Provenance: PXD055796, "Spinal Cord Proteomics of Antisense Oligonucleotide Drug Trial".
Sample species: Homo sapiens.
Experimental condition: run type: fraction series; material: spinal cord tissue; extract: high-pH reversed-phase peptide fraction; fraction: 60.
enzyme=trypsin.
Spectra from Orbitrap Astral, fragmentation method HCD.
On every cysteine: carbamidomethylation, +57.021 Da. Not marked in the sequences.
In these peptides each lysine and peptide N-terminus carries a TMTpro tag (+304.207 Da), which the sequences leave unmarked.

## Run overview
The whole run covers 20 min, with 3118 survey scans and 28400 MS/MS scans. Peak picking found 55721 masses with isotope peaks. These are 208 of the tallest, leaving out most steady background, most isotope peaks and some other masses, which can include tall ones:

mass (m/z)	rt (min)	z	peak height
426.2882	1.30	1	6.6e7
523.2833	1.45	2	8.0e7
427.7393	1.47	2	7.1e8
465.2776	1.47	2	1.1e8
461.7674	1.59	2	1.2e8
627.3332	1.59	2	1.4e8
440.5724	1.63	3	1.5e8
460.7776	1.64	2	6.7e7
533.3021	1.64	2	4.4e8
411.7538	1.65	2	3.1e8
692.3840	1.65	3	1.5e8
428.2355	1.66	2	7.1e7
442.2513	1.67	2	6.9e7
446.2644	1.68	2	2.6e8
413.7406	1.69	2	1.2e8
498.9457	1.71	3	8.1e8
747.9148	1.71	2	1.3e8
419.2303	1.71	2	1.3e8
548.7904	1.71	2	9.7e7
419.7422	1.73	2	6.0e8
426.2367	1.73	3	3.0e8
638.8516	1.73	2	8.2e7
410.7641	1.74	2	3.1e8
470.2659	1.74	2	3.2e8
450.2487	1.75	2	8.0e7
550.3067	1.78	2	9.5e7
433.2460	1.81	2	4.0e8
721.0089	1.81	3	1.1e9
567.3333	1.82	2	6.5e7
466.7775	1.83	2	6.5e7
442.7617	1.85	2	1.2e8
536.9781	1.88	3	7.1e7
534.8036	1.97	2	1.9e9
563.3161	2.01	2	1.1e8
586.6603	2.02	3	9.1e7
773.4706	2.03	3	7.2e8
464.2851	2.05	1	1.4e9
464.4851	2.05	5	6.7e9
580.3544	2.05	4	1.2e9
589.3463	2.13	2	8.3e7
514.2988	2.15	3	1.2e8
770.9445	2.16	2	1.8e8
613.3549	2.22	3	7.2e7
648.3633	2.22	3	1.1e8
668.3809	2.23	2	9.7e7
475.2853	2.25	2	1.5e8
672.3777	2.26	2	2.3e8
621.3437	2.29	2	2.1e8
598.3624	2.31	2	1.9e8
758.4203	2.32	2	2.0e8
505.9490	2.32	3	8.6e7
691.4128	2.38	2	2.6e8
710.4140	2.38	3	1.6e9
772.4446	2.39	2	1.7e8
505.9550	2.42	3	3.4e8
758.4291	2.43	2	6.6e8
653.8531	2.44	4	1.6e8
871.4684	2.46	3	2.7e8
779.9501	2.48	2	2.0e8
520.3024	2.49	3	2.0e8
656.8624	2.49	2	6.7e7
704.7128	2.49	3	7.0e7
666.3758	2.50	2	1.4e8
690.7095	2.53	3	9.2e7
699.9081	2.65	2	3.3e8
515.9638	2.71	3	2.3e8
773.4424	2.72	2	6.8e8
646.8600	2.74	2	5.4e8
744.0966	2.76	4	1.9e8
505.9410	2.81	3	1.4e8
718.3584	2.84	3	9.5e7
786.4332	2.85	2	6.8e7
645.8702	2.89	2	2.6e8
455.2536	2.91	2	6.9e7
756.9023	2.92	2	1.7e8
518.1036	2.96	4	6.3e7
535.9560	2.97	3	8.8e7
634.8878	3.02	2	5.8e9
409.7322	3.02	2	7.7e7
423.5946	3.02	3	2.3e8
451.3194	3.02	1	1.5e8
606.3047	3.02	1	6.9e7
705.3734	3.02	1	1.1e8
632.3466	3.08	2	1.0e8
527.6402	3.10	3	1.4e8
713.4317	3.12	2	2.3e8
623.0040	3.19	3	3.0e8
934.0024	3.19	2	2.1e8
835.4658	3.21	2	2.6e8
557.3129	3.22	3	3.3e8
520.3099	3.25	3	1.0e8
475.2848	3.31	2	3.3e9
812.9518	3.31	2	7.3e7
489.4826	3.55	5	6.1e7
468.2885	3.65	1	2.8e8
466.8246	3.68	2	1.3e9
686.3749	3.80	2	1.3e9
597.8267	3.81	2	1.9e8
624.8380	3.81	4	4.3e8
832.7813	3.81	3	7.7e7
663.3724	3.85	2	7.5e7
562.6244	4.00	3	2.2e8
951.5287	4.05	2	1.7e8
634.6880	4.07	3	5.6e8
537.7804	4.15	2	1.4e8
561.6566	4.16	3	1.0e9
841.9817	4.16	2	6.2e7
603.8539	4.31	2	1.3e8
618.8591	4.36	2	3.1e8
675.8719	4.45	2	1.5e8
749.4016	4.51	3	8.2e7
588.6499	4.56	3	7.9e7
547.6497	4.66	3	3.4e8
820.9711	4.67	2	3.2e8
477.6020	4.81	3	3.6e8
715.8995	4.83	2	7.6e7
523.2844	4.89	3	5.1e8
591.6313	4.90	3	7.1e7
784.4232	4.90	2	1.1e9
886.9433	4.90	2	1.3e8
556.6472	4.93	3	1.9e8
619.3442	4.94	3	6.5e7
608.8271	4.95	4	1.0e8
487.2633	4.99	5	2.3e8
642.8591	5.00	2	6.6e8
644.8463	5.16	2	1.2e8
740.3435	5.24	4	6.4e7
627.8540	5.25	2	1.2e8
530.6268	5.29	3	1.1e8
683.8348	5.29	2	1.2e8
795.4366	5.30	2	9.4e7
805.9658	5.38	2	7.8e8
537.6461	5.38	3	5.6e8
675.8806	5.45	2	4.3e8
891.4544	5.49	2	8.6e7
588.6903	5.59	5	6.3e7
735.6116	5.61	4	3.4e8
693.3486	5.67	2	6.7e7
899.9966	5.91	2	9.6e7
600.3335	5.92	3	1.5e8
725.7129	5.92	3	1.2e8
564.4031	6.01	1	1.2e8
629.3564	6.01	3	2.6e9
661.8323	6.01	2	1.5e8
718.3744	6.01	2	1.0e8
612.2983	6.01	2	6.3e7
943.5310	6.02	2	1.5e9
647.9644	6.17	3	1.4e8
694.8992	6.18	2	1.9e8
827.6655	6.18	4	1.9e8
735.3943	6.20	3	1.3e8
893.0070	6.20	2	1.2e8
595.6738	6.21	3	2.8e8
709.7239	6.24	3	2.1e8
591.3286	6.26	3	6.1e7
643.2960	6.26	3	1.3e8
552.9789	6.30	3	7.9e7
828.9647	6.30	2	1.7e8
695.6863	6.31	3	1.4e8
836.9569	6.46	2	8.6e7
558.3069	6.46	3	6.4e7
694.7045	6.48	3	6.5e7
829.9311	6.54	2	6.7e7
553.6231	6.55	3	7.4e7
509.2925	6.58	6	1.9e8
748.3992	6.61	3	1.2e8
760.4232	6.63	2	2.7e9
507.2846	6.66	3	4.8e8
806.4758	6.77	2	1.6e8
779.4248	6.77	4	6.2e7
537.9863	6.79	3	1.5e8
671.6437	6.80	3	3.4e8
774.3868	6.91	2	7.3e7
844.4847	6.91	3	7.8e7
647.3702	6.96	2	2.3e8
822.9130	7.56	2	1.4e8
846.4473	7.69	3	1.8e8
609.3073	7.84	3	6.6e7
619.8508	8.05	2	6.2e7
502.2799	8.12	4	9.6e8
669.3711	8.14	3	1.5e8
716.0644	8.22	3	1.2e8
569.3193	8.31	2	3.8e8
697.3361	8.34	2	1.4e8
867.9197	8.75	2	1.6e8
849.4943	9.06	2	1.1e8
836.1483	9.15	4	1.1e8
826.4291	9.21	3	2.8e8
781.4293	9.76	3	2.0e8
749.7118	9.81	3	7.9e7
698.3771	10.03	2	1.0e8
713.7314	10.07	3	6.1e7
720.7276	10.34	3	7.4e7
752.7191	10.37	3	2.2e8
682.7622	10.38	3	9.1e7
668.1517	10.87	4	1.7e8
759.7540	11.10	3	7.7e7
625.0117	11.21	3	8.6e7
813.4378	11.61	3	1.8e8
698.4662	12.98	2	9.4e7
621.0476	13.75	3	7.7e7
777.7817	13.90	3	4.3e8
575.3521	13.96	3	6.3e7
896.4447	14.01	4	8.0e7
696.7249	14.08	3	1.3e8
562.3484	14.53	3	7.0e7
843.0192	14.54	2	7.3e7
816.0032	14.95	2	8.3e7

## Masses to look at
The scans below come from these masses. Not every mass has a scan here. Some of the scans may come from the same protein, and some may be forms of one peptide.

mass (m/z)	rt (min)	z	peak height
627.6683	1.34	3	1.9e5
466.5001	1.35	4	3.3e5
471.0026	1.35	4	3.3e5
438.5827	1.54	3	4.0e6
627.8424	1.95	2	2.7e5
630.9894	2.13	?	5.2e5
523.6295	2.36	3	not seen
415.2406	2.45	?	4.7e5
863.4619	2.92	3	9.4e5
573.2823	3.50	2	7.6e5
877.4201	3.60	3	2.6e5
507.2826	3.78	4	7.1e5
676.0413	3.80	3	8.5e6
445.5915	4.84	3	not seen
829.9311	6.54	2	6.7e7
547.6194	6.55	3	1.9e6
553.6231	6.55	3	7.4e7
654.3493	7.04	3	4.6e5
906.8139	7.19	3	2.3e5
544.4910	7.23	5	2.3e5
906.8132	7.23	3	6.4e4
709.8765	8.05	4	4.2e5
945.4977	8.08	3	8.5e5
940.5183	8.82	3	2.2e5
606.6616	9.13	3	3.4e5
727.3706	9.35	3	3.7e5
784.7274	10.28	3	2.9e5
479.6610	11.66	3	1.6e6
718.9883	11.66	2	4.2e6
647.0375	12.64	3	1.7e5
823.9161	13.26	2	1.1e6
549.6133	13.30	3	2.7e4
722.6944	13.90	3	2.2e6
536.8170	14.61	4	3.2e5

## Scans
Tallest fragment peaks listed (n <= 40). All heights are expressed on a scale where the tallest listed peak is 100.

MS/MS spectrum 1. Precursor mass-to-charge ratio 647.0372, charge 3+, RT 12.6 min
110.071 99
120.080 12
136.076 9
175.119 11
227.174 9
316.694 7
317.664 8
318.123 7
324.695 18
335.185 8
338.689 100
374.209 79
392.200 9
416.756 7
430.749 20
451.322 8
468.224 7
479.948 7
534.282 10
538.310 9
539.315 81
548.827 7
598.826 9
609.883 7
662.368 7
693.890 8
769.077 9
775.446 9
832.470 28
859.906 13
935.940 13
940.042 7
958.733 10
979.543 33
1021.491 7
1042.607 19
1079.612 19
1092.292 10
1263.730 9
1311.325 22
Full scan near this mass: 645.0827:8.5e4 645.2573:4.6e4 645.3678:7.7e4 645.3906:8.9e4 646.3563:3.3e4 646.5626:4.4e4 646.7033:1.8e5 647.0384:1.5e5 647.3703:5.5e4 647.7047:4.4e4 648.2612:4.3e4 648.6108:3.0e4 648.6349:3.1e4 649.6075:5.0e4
What each peak is: 110.071 Imm-H; 120.080 Imm-F; 136.076 Imm-Y; 175.119 y_1; 227.174 internal-IL; 318.123 y_2-NH3; 338.689 b_3++; 374.209 b_4++; 430.749 b_5++; 539.315 b_2; 662.368 y_5; 775.446 y_6; 832.470 y_7; 979.543 y_8
Proposed sequence: YAHALVFGILLTCR isolated at M+1 (0.99)

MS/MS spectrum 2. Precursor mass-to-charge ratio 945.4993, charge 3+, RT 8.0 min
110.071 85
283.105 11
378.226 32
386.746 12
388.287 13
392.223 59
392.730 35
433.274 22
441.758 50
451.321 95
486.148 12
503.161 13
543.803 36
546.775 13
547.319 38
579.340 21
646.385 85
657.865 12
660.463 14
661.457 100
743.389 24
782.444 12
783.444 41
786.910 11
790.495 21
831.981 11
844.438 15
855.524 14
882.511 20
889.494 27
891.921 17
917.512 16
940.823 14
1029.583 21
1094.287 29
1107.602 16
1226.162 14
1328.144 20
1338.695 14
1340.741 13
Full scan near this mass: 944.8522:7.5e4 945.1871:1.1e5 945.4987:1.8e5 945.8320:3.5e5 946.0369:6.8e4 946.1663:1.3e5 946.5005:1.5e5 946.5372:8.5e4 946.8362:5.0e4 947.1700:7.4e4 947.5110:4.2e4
What each peak is: 110.071 Imm-H; 386.746 y_4-H2O++; 392.223 b_4++; 433.274 b_1; 441.758 b_5++; 451.321 y_1; 543.803 b_7++; 547.319 b_2; 646.385 b_3; 657.865 b_9++; 661.457 y_3; 743.389 b_11++; 783.444 b_4; 786.910 b_12++; 790.495 y_4; 882.511 b_5; 1029.583 b_6
Proposed sequence: QNVHVFGVEGNSDELDEPIK (0.99)

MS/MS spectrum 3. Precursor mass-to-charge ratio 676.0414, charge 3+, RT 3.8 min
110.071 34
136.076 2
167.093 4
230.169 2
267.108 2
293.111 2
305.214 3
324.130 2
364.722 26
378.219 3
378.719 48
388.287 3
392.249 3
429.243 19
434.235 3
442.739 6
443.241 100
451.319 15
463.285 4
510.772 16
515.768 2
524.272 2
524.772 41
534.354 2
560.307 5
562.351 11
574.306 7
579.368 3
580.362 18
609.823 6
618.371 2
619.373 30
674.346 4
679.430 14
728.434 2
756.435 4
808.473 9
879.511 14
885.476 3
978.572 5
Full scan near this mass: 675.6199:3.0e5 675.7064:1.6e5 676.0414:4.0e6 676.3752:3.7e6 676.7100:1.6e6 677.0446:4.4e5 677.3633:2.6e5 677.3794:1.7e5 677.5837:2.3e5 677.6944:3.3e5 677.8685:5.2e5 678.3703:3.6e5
What each peak is: 110.071 Imm-H; 136.076 Imm-Y; 267.108 internal-HE; 293.111 internal-EY; 305.214 intact tag; 324.130 internal-GHE; 378.719 b_5++; 392.249 b_1; 434.235 b_6-H2O++; 443.241 b_6++; 451.319 y_1; 463.285 b_2; 515.768 b_7-H2O++; 524.772 b_7++; 534.354 a_3; 562.351 b_3; 574.306 b_8++; 580.362 y_2; 609.823 b_9++; 619.373 b_4; 674.346 b_10++; 679.430 y_3; 728.434 a_5; 756.435 b_5; 808.473 y_4; 879.511 y_5; 885.476 b_6; 978.572 y_6
Proposed sequence: SAVGHEYVAEVEK (0.99)

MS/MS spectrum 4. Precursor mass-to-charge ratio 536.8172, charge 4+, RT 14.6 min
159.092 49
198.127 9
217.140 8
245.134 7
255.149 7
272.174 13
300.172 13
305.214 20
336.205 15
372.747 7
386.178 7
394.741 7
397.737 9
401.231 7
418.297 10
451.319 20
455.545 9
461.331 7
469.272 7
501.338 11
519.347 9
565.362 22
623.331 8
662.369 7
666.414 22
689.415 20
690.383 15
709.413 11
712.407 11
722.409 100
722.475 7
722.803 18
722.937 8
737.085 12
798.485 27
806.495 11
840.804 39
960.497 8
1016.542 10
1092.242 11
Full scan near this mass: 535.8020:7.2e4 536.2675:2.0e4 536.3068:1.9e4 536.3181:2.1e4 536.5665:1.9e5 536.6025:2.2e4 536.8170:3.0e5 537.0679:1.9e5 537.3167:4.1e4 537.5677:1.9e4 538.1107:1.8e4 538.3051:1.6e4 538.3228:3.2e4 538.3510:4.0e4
What each peak is: 159.092 Imm-W; 305.214 intact tag; 397.737 y_4++; 418.297 b_1; 451.319 y_1; 501.338 b_2-H2O; 519.347 b_2; 565.362 y_2; 666.414 y_3; 689.415 b_4-H2O; 806.495 b_5
Proposed sequence: LTSTVMLWLQTNK isolated at M+1 (0.99)

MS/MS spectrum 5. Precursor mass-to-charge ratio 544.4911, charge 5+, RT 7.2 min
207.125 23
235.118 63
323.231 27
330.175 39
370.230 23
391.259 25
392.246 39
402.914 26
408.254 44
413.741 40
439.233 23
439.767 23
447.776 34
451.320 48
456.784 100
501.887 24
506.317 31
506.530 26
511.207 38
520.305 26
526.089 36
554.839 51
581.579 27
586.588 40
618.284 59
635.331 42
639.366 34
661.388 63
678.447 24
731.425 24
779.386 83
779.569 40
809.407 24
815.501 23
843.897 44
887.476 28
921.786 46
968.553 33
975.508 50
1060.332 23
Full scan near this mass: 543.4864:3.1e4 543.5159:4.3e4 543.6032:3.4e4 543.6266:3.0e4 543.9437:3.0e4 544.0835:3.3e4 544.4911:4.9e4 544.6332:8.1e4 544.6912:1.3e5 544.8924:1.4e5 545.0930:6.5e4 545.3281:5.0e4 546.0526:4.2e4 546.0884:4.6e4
What each peak is: 370.230 y_7+++; 392.246 b_1; 408.254 y_4++; 451.320 y_1; 456.784 y_5++; 506.317 y_6++; 520.305 b_2; 554.839 y_7++; 635.331 b_3; 678.447 y_3; 731.425 y_10-H2O++; 779.386 b_5; 815.501 y_4
Proposed sequence: SQDSGIAEM(+15.99)EELPVPHNIK (0.99)

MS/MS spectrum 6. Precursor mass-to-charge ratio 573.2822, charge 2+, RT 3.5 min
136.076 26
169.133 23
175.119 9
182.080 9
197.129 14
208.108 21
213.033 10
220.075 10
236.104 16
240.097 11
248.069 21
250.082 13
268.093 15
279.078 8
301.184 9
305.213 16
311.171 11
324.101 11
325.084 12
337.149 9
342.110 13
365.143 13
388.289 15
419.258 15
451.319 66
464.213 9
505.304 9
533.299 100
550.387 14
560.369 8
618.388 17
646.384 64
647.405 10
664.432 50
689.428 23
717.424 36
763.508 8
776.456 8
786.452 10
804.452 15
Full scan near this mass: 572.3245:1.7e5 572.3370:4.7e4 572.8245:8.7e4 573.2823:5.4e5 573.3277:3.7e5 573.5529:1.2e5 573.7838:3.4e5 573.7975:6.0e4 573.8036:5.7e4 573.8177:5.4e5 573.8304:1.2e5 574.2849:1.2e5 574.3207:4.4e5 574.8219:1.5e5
What each peak is: 136.076 Imm-Y; 182.080 y_1; 220.075 internal-SC-CO; 248.069 internal-SC; 305.213 intact tag; 324.101 y_2-H2O; 342.110 y_2; 419.258 b_1; 505.304 a_2; 533.299 b_2; 618.388 a_3; 646.384 b_3; 689.428 a_4; 717.424 b_4; 776.456 a_5; 786.452 b_5-H2O; 804.452 b_5
Proposed sequence: NNLASCY (0.99)

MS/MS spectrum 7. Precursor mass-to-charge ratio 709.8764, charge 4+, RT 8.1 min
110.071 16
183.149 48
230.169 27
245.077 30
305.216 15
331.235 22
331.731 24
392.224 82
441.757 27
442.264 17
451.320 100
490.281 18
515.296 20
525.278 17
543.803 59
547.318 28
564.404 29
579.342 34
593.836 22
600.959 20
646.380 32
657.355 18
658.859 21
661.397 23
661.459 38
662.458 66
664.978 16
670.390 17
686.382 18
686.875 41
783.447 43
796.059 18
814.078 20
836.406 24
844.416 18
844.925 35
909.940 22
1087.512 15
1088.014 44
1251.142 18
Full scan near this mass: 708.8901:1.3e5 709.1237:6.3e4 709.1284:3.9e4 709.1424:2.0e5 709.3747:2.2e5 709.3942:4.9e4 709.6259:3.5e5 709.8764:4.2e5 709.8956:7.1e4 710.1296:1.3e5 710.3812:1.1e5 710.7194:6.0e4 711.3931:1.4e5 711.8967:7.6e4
What each peak is: 110.071 Imm-H; 245.077 internal-DE; 305.216 intact tag; 331.235 y_3++; 392.224 b_4++; 441.757 b_5++; 451.320 y_1; 515.296 b_6++; 543.803 b_7++; 547.318 b_2; 564.404 y_2; 646.380 b_3; 661.459 y_3; 662.458 y_3 13C; 686.382 b_10++; 783.447 b_4; 844.416 b_13++; 844.925 b_13++ 13C; 1087.512 b_17++; 1088.014 b_17++ 13C
Proposed sequence: QNVHVFGVEGNSDELDEPIK isolated at M+2 (0.98)

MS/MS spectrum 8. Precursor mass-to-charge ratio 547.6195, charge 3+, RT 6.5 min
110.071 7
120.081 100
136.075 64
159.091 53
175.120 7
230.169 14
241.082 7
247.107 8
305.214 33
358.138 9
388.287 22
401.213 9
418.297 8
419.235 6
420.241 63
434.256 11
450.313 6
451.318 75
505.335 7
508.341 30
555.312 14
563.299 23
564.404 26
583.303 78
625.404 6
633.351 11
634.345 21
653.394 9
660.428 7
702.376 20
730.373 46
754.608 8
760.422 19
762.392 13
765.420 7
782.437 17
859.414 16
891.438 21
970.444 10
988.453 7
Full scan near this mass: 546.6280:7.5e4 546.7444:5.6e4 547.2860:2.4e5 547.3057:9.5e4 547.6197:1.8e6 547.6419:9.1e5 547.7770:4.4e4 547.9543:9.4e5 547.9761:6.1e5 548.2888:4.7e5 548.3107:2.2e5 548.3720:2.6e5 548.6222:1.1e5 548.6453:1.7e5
What each peak is: -
Proposed sequence: no confident match

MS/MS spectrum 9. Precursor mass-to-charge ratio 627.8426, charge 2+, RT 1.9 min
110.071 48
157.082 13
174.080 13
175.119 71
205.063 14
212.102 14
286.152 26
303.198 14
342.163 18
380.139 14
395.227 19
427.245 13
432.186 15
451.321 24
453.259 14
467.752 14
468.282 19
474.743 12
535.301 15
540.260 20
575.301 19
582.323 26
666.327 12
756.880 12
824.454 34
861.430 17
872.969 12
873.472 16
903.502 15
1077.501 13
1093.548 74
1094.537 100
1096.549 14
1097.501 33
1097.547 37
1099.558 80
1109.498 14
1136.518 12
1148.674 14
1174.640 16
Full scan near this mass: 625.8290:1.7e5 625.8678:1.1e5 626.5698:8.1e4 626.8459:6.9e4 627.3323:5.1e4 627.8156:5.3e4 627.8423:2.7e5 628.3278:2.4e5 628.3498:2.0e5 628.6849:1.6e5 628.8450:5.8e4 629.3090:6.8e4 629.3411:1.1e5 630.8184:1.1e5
What each peak is: 175.119 y_1; 286.152 y_2-NH3; 468.282 b_1; 582.323 b_2; 824.454 b_4
Proposed sequence: YNLEQQR (0.95)

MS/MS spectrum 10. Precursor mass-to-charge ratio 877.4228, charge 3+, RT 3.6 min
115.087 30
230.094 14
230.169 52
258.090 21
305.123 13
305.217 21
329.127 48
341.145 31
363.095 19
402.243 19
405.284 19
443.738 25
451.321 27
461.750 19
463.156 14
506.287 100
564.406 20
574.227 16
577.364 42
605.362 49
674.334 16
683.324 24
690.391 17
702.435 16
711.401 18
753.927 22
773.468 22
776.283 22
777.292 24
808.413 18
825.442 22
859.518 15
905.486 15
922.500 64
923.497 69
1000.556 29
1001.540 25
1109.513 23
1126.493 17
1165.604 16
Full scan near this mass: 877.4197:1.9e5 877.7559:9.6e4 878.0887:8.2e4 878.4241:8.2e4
What each peak is: 230.094 internal-PC-CO; 258.090 internal-PC; 329.127 internal-PCA; 341.145 internal-PNE; 363.095 internal-CSD; 451.321 y_1; 461.750 y_5++; 463.156 internal-SQCS; 506.287 b_2; 574.227 internal-PTSQC; 577.364 a_3; 605.362 b_3; 683.324 y_9++; 711.401 y_3; 808.413 y_4-NH3; 825.442 y_4; 922.500 y_5; 923.497 y_5 13C
Proposed sequence: NSVPTSQCSDPCAPNEMK (0.90)

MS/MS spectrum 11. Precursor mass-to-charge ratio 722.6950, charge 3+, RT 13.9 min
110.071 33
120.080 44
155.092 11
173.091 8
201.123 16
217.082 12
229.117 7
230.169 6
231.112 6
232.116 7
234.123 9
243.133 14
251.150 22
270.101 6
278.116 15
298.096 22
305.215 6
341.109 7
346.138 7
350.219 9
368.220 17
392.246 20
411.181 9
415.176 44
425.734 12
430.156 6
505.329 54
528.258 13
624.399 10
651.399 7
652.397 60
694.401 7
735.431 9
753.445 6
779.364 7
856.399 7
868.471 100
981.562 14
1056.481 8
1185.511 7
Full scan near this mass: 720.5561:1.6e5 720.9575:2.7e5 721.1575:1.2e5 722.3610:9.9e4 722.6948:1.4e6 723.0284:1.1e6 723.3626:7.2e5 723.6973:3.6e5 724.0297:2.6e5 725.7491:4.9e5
What each peak is: 110.071 Imm-H; 120.080 Imm-F; 201.123 internal-DL-CO; 217.082 internal-TD; 229.117 internal-DL; 243.133 internal-LE; 251.150 internal-LH; 270.101 internal-HC-CO; 278.116 y_2; 298.096 internal-HC; 305.215 intact tag; 350.219 internal-VLH; 392.246 b_1; 411.181 internal-LHC; 415.176 y_3; 430.156 internal-AEND; 505.329 b_2; 528.258 y_4; 624.399 a_3; 652.397 b_3; 735.431 b_4-H2O; 753.445 b_4; 856.399 y_7; 868.471 b_5; 981.562 b_6; 1056.481 y_9; 1185.511 y_10
Proposed sequence: SLFTDLEAENDVLHCV (0.99)

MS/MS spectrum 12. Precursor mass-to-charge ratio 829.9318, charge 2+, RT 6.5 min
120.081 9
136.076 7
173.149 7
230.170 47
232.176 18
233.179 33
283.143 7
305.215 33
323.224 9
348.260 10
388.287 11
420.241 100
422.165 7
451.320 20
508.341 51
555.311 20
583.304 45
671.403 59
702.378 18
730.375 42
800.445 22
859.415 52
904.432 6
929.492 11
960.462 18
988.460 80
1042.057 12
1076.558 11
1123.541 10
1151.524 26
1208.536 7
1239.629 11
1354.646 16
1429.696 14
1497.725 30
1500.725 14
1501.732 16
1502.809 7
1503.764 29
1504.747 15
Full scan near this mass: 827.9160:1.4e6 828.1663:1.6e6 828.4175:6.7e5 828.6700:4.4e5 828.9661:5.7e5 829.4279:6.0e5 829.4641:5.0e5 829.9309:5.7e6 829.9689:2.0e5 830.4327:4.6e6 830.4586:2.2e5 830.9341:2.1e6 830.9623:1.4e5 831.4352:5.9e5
What each peak is: 120.081 Imm-F; 136.076 Imm-Y; 305.215 intact tag; 420.241 b_1; 451.320 y_1; 508.341 y_2; 555.311 a_2; 583.304 b_2; 671.403 y_3; 702.378 a_3; 730.375 b_3; 800.445 y_4; 859.415 b_4; 929.492 y_5; 960.462 a_5; 988.460 b_5; 1076.558 y_6; 1151.524 b_6; 1208.536 b_7; 1239.629 y_7
Proposed sequence: DYFEEYGK (0.99)

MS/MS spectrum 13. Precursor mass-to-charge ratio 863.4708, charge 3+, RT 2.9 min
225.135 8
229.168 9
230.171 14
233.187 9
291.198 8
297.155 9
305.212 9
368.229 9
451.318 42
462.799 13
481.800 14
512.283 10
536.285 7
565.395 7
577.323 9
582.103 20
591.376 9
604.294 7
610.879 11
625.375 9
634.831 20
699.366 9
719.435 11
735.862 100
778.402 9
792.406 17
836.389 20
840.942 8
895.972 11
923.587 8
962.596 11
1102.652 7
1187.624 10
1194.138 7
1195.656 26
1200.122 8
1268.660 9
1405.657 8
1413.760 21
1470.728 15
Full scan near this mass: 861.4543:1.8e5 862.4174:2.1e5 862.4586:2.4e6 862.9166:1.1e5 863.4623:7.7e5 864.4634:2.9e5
What each peak is: 305.212 intact tag; 451.318 y_1; 577.323 b_5++; 634.831 b_6++; 719.435 y_3-NH3; 735.862 b_8++; 792.406 b_9++; 840.942 b_10++; 923.587 b_3; 1268.660 b_6; 1470.728 b_8
Proposed sequence: AKDDDDSDIPTAQ(+0.98)RK (0.90)

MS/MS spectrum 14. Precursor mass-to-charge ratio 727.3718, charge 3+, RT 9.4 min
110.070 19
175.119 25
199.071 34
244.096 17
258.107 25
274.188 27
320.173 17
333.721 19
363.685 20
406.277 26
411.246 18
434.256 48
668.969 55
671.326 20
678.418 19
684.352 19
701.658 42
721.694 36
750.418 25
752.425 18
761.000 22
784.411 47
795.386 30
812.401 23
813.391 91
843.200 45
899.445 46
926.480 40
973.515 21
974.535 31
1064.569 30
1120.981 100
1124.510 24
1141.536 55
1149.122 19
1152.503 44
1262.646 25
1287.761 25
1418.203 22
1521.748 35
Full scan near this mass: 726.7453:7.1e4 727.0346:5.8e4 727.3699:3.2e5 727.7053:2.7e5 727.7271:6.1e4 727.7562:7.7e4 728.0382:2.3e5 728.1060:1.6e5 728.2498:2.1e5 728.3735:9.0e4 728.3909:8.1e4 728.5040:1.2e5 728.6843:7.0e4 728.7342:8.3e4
What each peak is: 110.070 Imm-H; 175.119 y_1; 274.188 y_2; 411.246 y_3; 434.256 b_1; 671.326 y_5; 684.352 y_11++; 721.694 parent-NH3+++; 784.411 y_6; 795.386 b_4-H2O; 813.391 b_4; 899.445 y_7; 926.480 b_5; 1124.510 y_9-NH3; 1141.536 y_9
Proposed sequence: EYESILNQDLMEHVR (0.99)

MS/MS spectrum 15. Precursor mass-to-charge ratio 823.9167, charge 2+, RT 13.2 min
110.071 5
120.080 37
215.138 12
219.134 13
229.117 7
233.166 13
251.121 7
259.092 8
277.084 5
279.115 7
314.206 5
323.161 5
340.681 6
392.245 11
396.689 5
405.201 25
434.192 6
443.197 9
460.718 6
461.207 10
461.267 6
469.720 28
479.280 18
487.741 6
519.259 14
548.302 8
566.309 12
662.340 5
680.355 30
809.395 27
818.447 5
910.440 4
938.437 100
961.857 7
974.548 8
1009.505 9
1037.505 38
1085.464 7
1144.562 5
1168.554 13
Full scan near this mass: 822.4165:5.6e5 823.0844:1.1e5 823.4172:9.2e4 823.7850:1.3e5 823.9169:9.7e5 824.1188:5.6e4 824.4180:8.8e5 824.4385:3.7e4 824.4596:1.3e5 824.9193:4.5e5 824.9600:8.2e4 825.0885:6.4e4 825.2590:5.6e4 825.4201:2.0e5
What each peak is: 120.080 Imm-F; 215.138 internal-LT; 219.134 y_2; 229.117 internal-EV; 251.121 internal-MF-CO; 259.092 internal-EE; 279.115 internal-MF; 314.206 y_3-H2O; 392.245 b_1; 461.267 b_2-H2O; 479.280 b_2; 548.302 b_3-H2O; 566.309 b_3; 662.340 b_4-H2O; 680.355 b_4; 809.395 b_5; 910.440 a_6; 938.437 b_6; 1009.505 a_7; 1037.505 b_7; 1168.554 b_8
Proposed sequence: SSSNEEVMFLTV (0.99)

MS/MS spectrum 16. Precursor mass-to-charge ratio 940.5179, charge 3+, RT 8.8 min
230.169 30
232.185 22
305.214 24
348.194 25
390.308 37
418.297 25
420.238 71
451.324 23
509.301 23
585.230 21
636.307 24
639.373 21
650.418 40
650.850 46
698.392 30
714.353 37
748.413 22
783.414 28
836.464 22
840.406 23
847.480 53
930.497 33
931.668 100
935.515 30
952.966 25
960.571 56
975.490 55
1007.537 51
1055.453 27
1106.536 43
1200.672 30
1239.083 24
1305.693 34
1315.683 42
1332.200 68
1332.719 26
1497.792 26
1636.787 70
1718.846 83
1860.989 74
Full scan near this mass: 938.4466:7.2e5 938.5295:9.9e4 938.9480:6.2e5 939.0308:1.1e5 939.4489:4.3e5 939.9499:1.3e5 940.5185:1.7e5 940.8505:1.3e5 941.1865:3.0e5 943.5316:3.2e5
What each peak is: 305.214 intact tag; 420.238 b_1; 451.324 y_1; 650.418 y_3; 748.413 b_4; 847.480 b_5; 930.497 y_13++; 960.571 b_6; 1200.672 y_18++
Proposed sequence: DQISVLPNEQDLVREEAQK (0.90)

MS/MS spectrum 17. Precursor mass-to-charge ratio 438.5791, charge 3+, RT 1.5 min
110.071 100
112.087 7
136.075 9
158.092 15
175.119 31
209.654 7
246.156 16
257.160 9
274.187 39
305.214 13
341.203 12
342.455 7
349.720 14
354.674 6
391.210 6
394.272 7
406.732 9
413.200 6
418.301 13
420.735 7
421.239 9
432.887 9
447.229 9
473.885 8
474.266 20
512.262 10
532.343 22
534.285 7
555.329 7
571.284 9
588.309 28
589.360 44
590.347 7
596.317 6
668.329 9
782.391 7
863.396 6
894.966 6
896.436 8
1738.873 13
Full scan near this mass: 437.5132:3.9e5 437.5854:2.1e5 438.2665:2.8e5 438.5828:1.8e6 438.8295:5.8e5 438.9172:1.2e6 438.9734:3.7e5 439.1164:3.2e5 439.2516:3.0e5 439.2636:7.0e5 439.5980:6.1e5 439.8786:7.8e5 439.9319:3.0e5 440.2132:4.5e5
What each peak is: 110.071 Imm-H; 112.087 Imm-R-NH3; 158.092 y_1-NH3; 175.119 y_1; 257.160 y_2-NH3; 274.187 y_2; 305.214 intact tag; 354.674 y_6-NH3++; 418.301 b_1; 420.735 b_5++; 474.266 y_4; 512.262 b_7-NH3++; 532.343 b_2; 571.284 y_5-NH3; 588.309 y_5; 589.360 b_3; 782.391 y_7; 896.436 y_8
Proposed sequence: INGHNAEVR (0.99)

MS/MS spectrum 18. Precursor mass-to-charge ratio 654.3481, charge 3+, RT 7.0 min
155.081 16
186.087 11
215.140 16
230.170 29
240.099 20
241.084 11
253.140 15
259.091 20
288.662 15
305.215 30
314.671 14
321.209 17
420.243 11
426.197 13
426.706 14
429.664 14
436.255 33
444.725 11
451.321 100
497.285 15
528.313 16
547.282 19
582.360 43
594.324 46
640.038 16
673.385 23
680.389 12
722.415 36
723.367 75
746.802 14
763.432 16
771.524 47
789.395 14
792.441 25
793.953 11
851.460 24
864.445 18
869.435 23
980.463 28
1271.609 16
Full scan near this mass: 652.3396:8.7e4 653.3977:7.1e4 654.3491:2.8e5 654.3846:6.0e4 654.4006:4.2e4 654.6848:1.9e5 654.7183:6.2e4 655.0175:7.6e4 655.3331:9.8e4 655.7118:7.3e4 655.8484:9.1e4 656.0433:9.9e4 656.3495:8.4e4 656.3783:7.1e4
What each peak is: 305.215 intact tag; 436.255 b_1; 451.321 y_1; 582.360 y_2; 594.324 b_3; 723.367 b_4
Proposed sequence: MSAEEQ(+0.98)LERMK (0.60); else MSAEEQLERMK isolated at M+1 (0.25)

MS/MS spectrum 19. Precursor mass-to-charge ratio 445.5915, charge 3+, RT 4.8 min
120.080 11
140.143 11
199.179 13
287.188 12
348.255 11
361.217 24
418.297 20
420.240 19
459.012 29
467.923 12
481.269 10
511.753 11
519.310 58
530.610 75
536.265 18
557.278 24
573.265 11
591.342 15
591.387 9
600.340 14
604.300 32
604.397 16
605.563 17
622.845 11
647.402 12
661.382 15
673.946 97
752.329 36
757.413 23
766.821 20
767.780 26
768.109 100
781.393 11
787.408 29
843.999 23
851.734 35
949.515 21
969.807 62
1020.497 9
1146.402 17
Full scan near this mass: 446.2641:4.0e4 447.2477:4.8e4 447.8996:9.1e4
What each peak is: 361.217 y_3; 420.240 b_1; 519.310 b_2; 604.300 y_6; 604.397 a_3
Proposed sequence: DVLVGADSVR (0.90)

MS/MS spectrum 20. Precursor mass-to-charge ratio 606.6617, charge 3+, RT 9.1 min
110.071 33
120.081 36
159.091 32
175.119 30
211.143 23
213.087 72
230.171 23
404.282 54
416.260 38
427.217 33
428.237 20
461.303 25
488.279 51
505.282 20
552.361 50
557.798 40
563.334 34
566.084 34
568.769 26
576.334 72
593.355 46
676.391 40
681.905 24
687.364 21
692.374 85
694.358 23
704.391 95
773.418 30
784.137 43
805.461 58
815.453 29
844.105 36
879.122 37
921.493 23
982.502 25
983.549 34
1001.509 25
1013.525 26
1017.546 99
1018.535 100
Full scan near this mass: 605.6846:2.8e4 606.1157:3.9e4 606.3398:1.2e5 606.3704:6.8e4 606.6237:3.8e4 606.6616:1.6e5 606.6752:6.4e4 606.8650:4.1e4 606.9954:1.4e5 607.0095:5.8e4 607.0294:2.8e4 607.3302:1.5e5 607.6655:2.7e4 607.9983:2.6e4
What each peak is: 120.081 Imm-F; 175.119 y_1; 213.087 internal-PD; 404.282 b_1; 416.260 y_3; 461.303 b_2; 557.798 y_9++; 563.334 y_4; 576.334 b_3; 687.364 b_4-NH3; 692.374 y_5; 704.391 b_4; 805.461 y_6; 1013.525 b_7; 1017.546 y_8
Proposed sequence: VGDQPPDIEFQIR (0.99)

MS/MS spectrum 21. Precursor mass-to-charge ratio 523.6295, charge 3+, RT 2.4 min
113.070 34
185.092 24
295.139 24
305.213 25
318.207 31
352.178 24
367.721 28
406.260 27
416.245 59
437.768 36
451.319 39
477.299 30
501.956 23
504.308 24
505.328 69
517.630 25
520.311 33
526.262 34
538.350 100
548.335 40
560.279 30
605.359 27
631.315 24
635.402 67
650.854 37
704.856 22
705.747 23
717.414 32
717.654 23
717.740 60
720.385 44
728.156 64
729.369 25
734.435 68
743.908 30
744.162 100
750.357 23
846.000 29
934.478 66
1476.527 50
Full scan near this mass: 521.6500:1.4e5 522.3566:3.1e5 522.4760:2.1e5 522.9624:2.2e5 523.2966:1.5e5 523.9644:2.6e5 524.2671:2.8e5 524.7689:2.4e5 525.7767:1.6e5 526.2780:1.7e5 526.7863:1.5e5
What each peak is: 305.213 intact tag; 318.207 y_3++; 406.260 b_1; 416.245 y_5-H2O++; 451.319 y_1; 477.299 b_2; 517.630 parent-H2O+++; 538.350 y_2; 548.335 b_3; 605.359 b_4; 635.402 y_3; 720.385 b_5; 934.478 b_7
Proposed sequence: TAAGDVDPSK (0.99)

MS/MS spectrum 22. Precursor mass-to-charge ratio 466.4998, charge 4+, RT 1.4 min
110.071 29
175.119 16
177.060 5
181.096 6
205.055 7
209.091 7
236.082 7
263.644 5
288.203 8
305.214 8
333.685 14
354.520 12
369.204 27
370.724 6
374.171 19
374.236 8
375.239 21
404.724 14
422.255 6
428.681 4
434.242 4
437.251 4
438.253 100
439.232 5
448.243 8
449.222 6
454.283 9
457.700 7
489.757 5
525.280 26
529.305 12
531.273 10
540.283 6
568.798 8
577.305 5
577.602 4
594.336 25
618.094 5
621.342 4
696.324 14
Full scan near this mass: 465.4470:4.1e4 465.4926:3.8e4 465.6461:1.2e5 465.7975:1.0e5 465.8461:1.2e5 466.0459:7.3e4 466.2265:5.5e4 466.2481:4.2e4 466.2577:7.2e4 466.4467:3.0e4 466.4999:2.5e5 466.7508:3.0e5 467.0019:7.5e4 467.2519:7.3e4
What each peak is: 110.071 Imm-H; 175.119 y_1; 305.214 intact tag; 333.685 b_3++; 369.204 b_4++; 404.724 b_5++; 434.242 y_9++; 439.232 b_6-H2O++; 448.243 b_6++; 489.757 b_7-H2O++; 529.305 b_2; 540.283 b_8-H2O++; 577.305 y_6-NH3; 594.336 y_6
Proposed sequence: SHHAASTTTAPT(-18.01)PAAR (0.45); else SHHAAS(-18.01)TTTAPTPAAR (0.20); else SHHAAST(-18.01)TTAPTPAAR (0.15)

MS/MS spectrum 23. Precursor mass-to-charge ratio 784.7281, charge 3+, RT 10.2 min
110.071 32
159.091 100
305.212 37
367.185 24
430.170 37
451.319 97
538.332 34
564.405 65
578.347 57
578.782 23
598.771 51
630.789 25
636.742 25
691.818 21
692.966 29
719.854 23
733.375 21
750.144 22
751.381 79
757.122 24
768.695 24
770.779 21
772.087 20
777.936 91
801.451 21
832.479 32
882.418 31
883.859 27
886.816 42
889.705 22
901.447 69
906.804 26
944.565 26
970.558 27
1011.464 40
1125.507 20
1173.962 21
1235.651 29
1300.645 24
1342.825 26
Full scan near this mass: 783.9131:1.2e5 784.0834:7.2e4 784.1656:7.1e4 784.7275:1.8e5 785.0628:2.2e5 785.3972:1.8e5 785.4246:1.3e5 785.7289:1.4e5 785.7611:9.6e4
What each peak is: 159.091 Imm-W; 305.212 intact tag; 430.170 internal-WNE; 451.319 y_1; 564.405 y_2; 733.375 b_4-H2O; 751.381 b_4; 882.418 b_5; 970.558 y_5; 1011.464 b_6; 1125.507 b_7
Proposed sequence: ESTEMENAWNEYLK (0.99)

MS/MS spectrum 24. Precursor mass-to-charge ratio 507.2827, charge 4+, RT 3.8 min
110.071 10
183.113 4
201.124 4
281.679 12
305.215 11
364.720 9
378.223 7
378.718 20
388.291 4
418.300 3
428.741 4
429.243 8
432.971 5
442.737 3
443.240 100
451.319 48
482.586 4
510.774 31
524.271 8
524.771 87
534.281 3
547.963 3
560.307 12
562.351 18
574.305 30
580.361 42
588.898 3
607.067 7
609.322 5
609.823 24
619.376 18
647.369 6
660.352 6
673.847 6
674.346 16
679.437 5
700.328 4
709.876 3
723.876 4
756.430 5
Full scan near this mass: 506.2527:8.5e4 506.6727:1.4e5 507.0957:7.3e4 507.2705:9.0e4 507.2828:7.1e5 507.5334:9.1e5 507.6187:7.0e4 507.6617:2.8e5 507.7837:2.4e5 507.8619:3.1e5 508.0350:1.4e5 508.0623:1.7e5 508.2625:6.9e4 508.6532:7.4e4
Same neutral mass as scan 3, at another charge and at about the same time. Shared peaks include that scan's b_5++, b_6++, b_7++, b_8++, b_9++, b_10++, y_1 and y_2.
What each peak is: 110.071 Imm-H; 281.679 y_2-H2O++; 305.215 intact tag; 378.718 b_5++; 443.240 b_6++; 451.319 y_1; 524.771 b_7++; 562.351 b_3; 574.305 b_8++; 580.361 y_2; 609.823 b_9++; 619.376 b_4; 674.346 b_10++; 723.876 b_11++; 756.430 b_5
Proposed sequence: SAVGHEYVAEVEK (0.99)

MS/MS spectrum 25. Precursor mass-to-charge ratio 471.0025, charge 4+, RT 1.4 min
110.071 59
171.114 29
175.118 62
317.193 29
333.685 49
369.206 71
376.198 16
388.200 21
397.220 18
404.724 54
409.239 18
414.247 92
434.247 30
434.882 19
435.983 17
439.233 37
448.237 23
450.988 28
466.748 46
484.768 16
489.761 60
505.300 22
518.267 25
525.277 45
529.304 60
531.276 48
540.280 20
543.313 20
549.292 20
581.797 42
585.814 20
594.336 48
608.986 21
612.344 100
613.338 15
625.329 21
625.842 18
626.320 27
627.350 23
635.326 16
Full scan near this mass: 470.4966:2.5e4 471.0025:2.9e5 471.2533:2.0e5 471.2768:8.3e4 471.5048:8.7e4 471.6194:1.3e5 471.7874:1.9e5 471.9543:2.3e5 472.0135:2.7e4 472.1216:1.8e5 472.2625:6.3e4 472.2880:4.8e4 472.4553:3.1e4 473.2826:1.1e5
What each peak is: 110.071 Imm-H; 175.118 y_1; 317.193 y_3; 333.685 b_3++; 369.206 b_4++; 397.220 y_4-NH3; 404.724 b_5++; 414.247 y_4; 439.233 b_6-H2O++; 448.237 b_6++; 466.748 parent-NH3++++; 484.768 y_10-H2O++; 489.761 b_7-H2O++; 529.304 b_2; 540.280 b_8-H2O++; 549.292 b_8++; 594.336 y_6-H2O; 612.344 y_6; 626.320 b_10-H2O++; 635.326 b_10++
Proposed sequence: SHHAASTTTAPTPAAR (0.99)

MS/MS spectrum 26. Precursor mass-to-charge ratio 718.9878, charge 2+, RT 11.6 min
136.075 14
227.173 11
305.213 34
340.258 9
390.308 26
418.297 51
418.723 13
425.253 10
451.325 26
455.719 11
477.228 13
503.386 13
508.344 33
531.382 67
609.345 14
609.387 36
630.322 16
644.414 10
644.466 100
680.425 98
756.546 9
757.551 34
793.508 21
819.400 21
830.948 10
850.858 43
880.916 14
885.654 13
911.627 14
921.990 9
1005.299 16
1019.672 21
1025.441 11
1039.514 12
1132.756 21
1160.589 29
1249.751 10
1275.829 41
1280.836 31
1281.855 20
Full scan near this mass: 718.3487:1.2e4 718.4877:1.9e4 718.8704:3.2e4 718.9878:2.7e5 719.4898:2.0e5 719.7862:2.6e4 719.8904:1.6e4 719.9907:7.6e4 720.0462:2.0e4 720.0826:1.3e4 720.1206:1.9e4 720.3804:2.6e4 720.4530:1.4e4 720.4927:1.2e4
What each peak is: 227.173 internal-LL; 305.213 intact tag; 340.258 internal-LLI; 390.308 a_1; 418.297 b_1; 451.325 y_1; 503.386 a_2; 508.344 y_2; 531.382 b_2; 609.387 y_3; 644.466 b_3; 680.425 y_4; 757.551 b_4; 793.508 y_5; 911.627 b_6-H2O; 1019.672 y_7
Proposed sequence: LLLIATGK (0.99)

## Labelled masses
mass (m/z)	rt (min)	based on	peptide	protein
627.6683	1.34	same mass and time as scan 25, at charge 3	SHHAASTTTAPTPAAR	HUWE1
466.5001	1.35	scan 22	SHHAASTTTAPT(-18.01)PAAR (only a guess)	HUWE1, if the peptide is right
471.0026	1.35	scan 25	SHHAASTTTAPTPAAR	HUWE1
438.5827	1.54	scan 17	INGHNAEVR	HNRNPA2B1
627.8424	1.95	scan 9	YNLEQQR	HUWE1
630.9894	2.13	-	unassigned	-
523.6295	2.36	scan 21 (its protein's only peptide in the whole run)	TAAGDVDPSK	ASTN1 (rests on one peptide)
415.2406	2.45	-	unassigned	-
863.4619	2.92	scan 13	AKDDDDSDIPTAQ(+0.98)RK	SPAG9
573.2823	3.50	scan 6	NNLASCY	KLC1 (or a close relative)
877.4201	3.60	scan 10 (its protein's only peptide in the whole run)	NSVPTSQCSDPCAPNEMK	GRM3 (rests on one peptide)
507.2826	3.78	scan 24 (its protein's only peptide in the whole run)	SAVGHEYVAEVEK	HCLS1 (rests on one peptide)
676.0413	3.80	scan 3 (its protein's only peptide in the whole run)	SAVGHEYVAEVEK	HCLS1 (rests on one peptide)
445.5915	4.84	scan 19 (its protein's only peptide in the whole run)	DVLVGADSVR	SYNGR2 (rests on one peptide)
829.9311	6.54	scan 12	DYFEEYGK	HNRNPA2B1
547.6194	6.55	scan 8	unassigned	-
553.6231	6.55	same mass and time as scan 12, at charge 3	DYFEEYGK	HNRNPA2B1
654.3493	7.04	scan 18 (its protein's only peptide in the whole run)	MSAEEQ(+0.98)LERMK (uncertain)	PLEKHA7 (rests on one peptide)
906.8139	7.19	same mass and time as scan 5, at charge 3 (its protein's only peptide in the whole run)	SQDSGIAEM(+15.99)EELPVPHNIK	PHYHIPL (rests on one peptide)
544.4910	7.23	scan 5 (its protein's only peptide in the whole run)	SQDSGIAEM(+15.99)EELPVPHNIK	PHYHIPL (rests on one peptide)
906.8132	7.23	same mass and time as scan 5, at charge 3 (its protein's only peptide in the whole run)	SQDSGIAEM(+15.99)EELPVPHNIK	PHYHIPL (rests on one peptide)
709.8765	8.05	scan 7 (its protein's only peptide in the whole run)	QNVHVFGVEGNSDELDEPIK isolated at M+2	THNSL2 (rests on one peptide)
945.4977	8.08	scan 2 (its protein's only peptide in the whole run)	QNVHVFGVEGNSDELDEPIK	THNSL2 (rests on one peptide)
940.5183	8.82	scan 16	DQISVLPNEQDLVREEAQK	SPAG9
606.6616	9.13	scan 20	VGDQPPDIEFQIR	DNM1
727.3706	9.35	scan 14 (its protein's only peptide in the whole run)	EYESILNQDLMEHVR	MCF2L (rests on one peptide)
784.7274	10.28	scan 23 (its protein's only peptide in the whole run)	ESTEMENAWNEYLK	PLEKHA7 (rests on one peptide)
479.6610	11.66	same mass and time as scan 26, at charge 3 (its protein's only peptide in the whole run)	LLLIATGK	ANLN (rests on one peptide)
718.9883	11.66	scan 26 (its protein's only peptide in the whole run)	LLLIATGK	ANLN (rests on one peptide)
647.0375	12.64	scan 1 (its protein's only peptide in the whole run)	YAHALVFGILLTCR isolated at M+1	TMEM35A (rests on one peptide)
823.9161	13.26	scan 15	SSSNEEVMFLTV	A2M
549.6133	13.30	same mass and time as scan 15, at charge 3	SSSNEEVMFLTV	A2M
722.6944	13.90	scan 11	SLFTDLEAENDVLHCV	A2M
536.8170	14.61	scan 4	LTSTVMLWLQTNK isolated at M+1	CAPZB (or a close relative)

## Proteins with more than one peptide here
- Scans 9 and 25: 2 peptides of E3 ubiquitin-protein ligase HUWE1 (HUWE1, Q7Z6Z7). These scans cover residues 1084-1099 and 3648-3654 of its 4374 residues. Scan 22 may belong here too.
- Scans 11 and 15: 2 peptides of Alpha-2-macroglobulin (A2M, P01023). These scans cover residues 72-87 and 94-105 of its 1474 residues.
- Scans 12 and 17: 2 peptides of Heterogeneous nuclear ribonucleoproteins A2/B1 (HNRNPA2B1, P22626). These scans cover residues 130-137 and 177-185 of its 353 residues.
- Scans 13 and 16: 2 peptides of C-Jun-amino-terminal kinase-interacting protein 4 (SPAG9, O60271). These scans cover residues 487-501 and 946-964 of its 1321 residues.
- Scans 18 and 23: 2 peptides of Pleckstrin homology domain-containing family A member 7 (PLEKHA7, Q6IQ23). These scans cover residues 767-780 and 1071-1081 of its 1121 residues.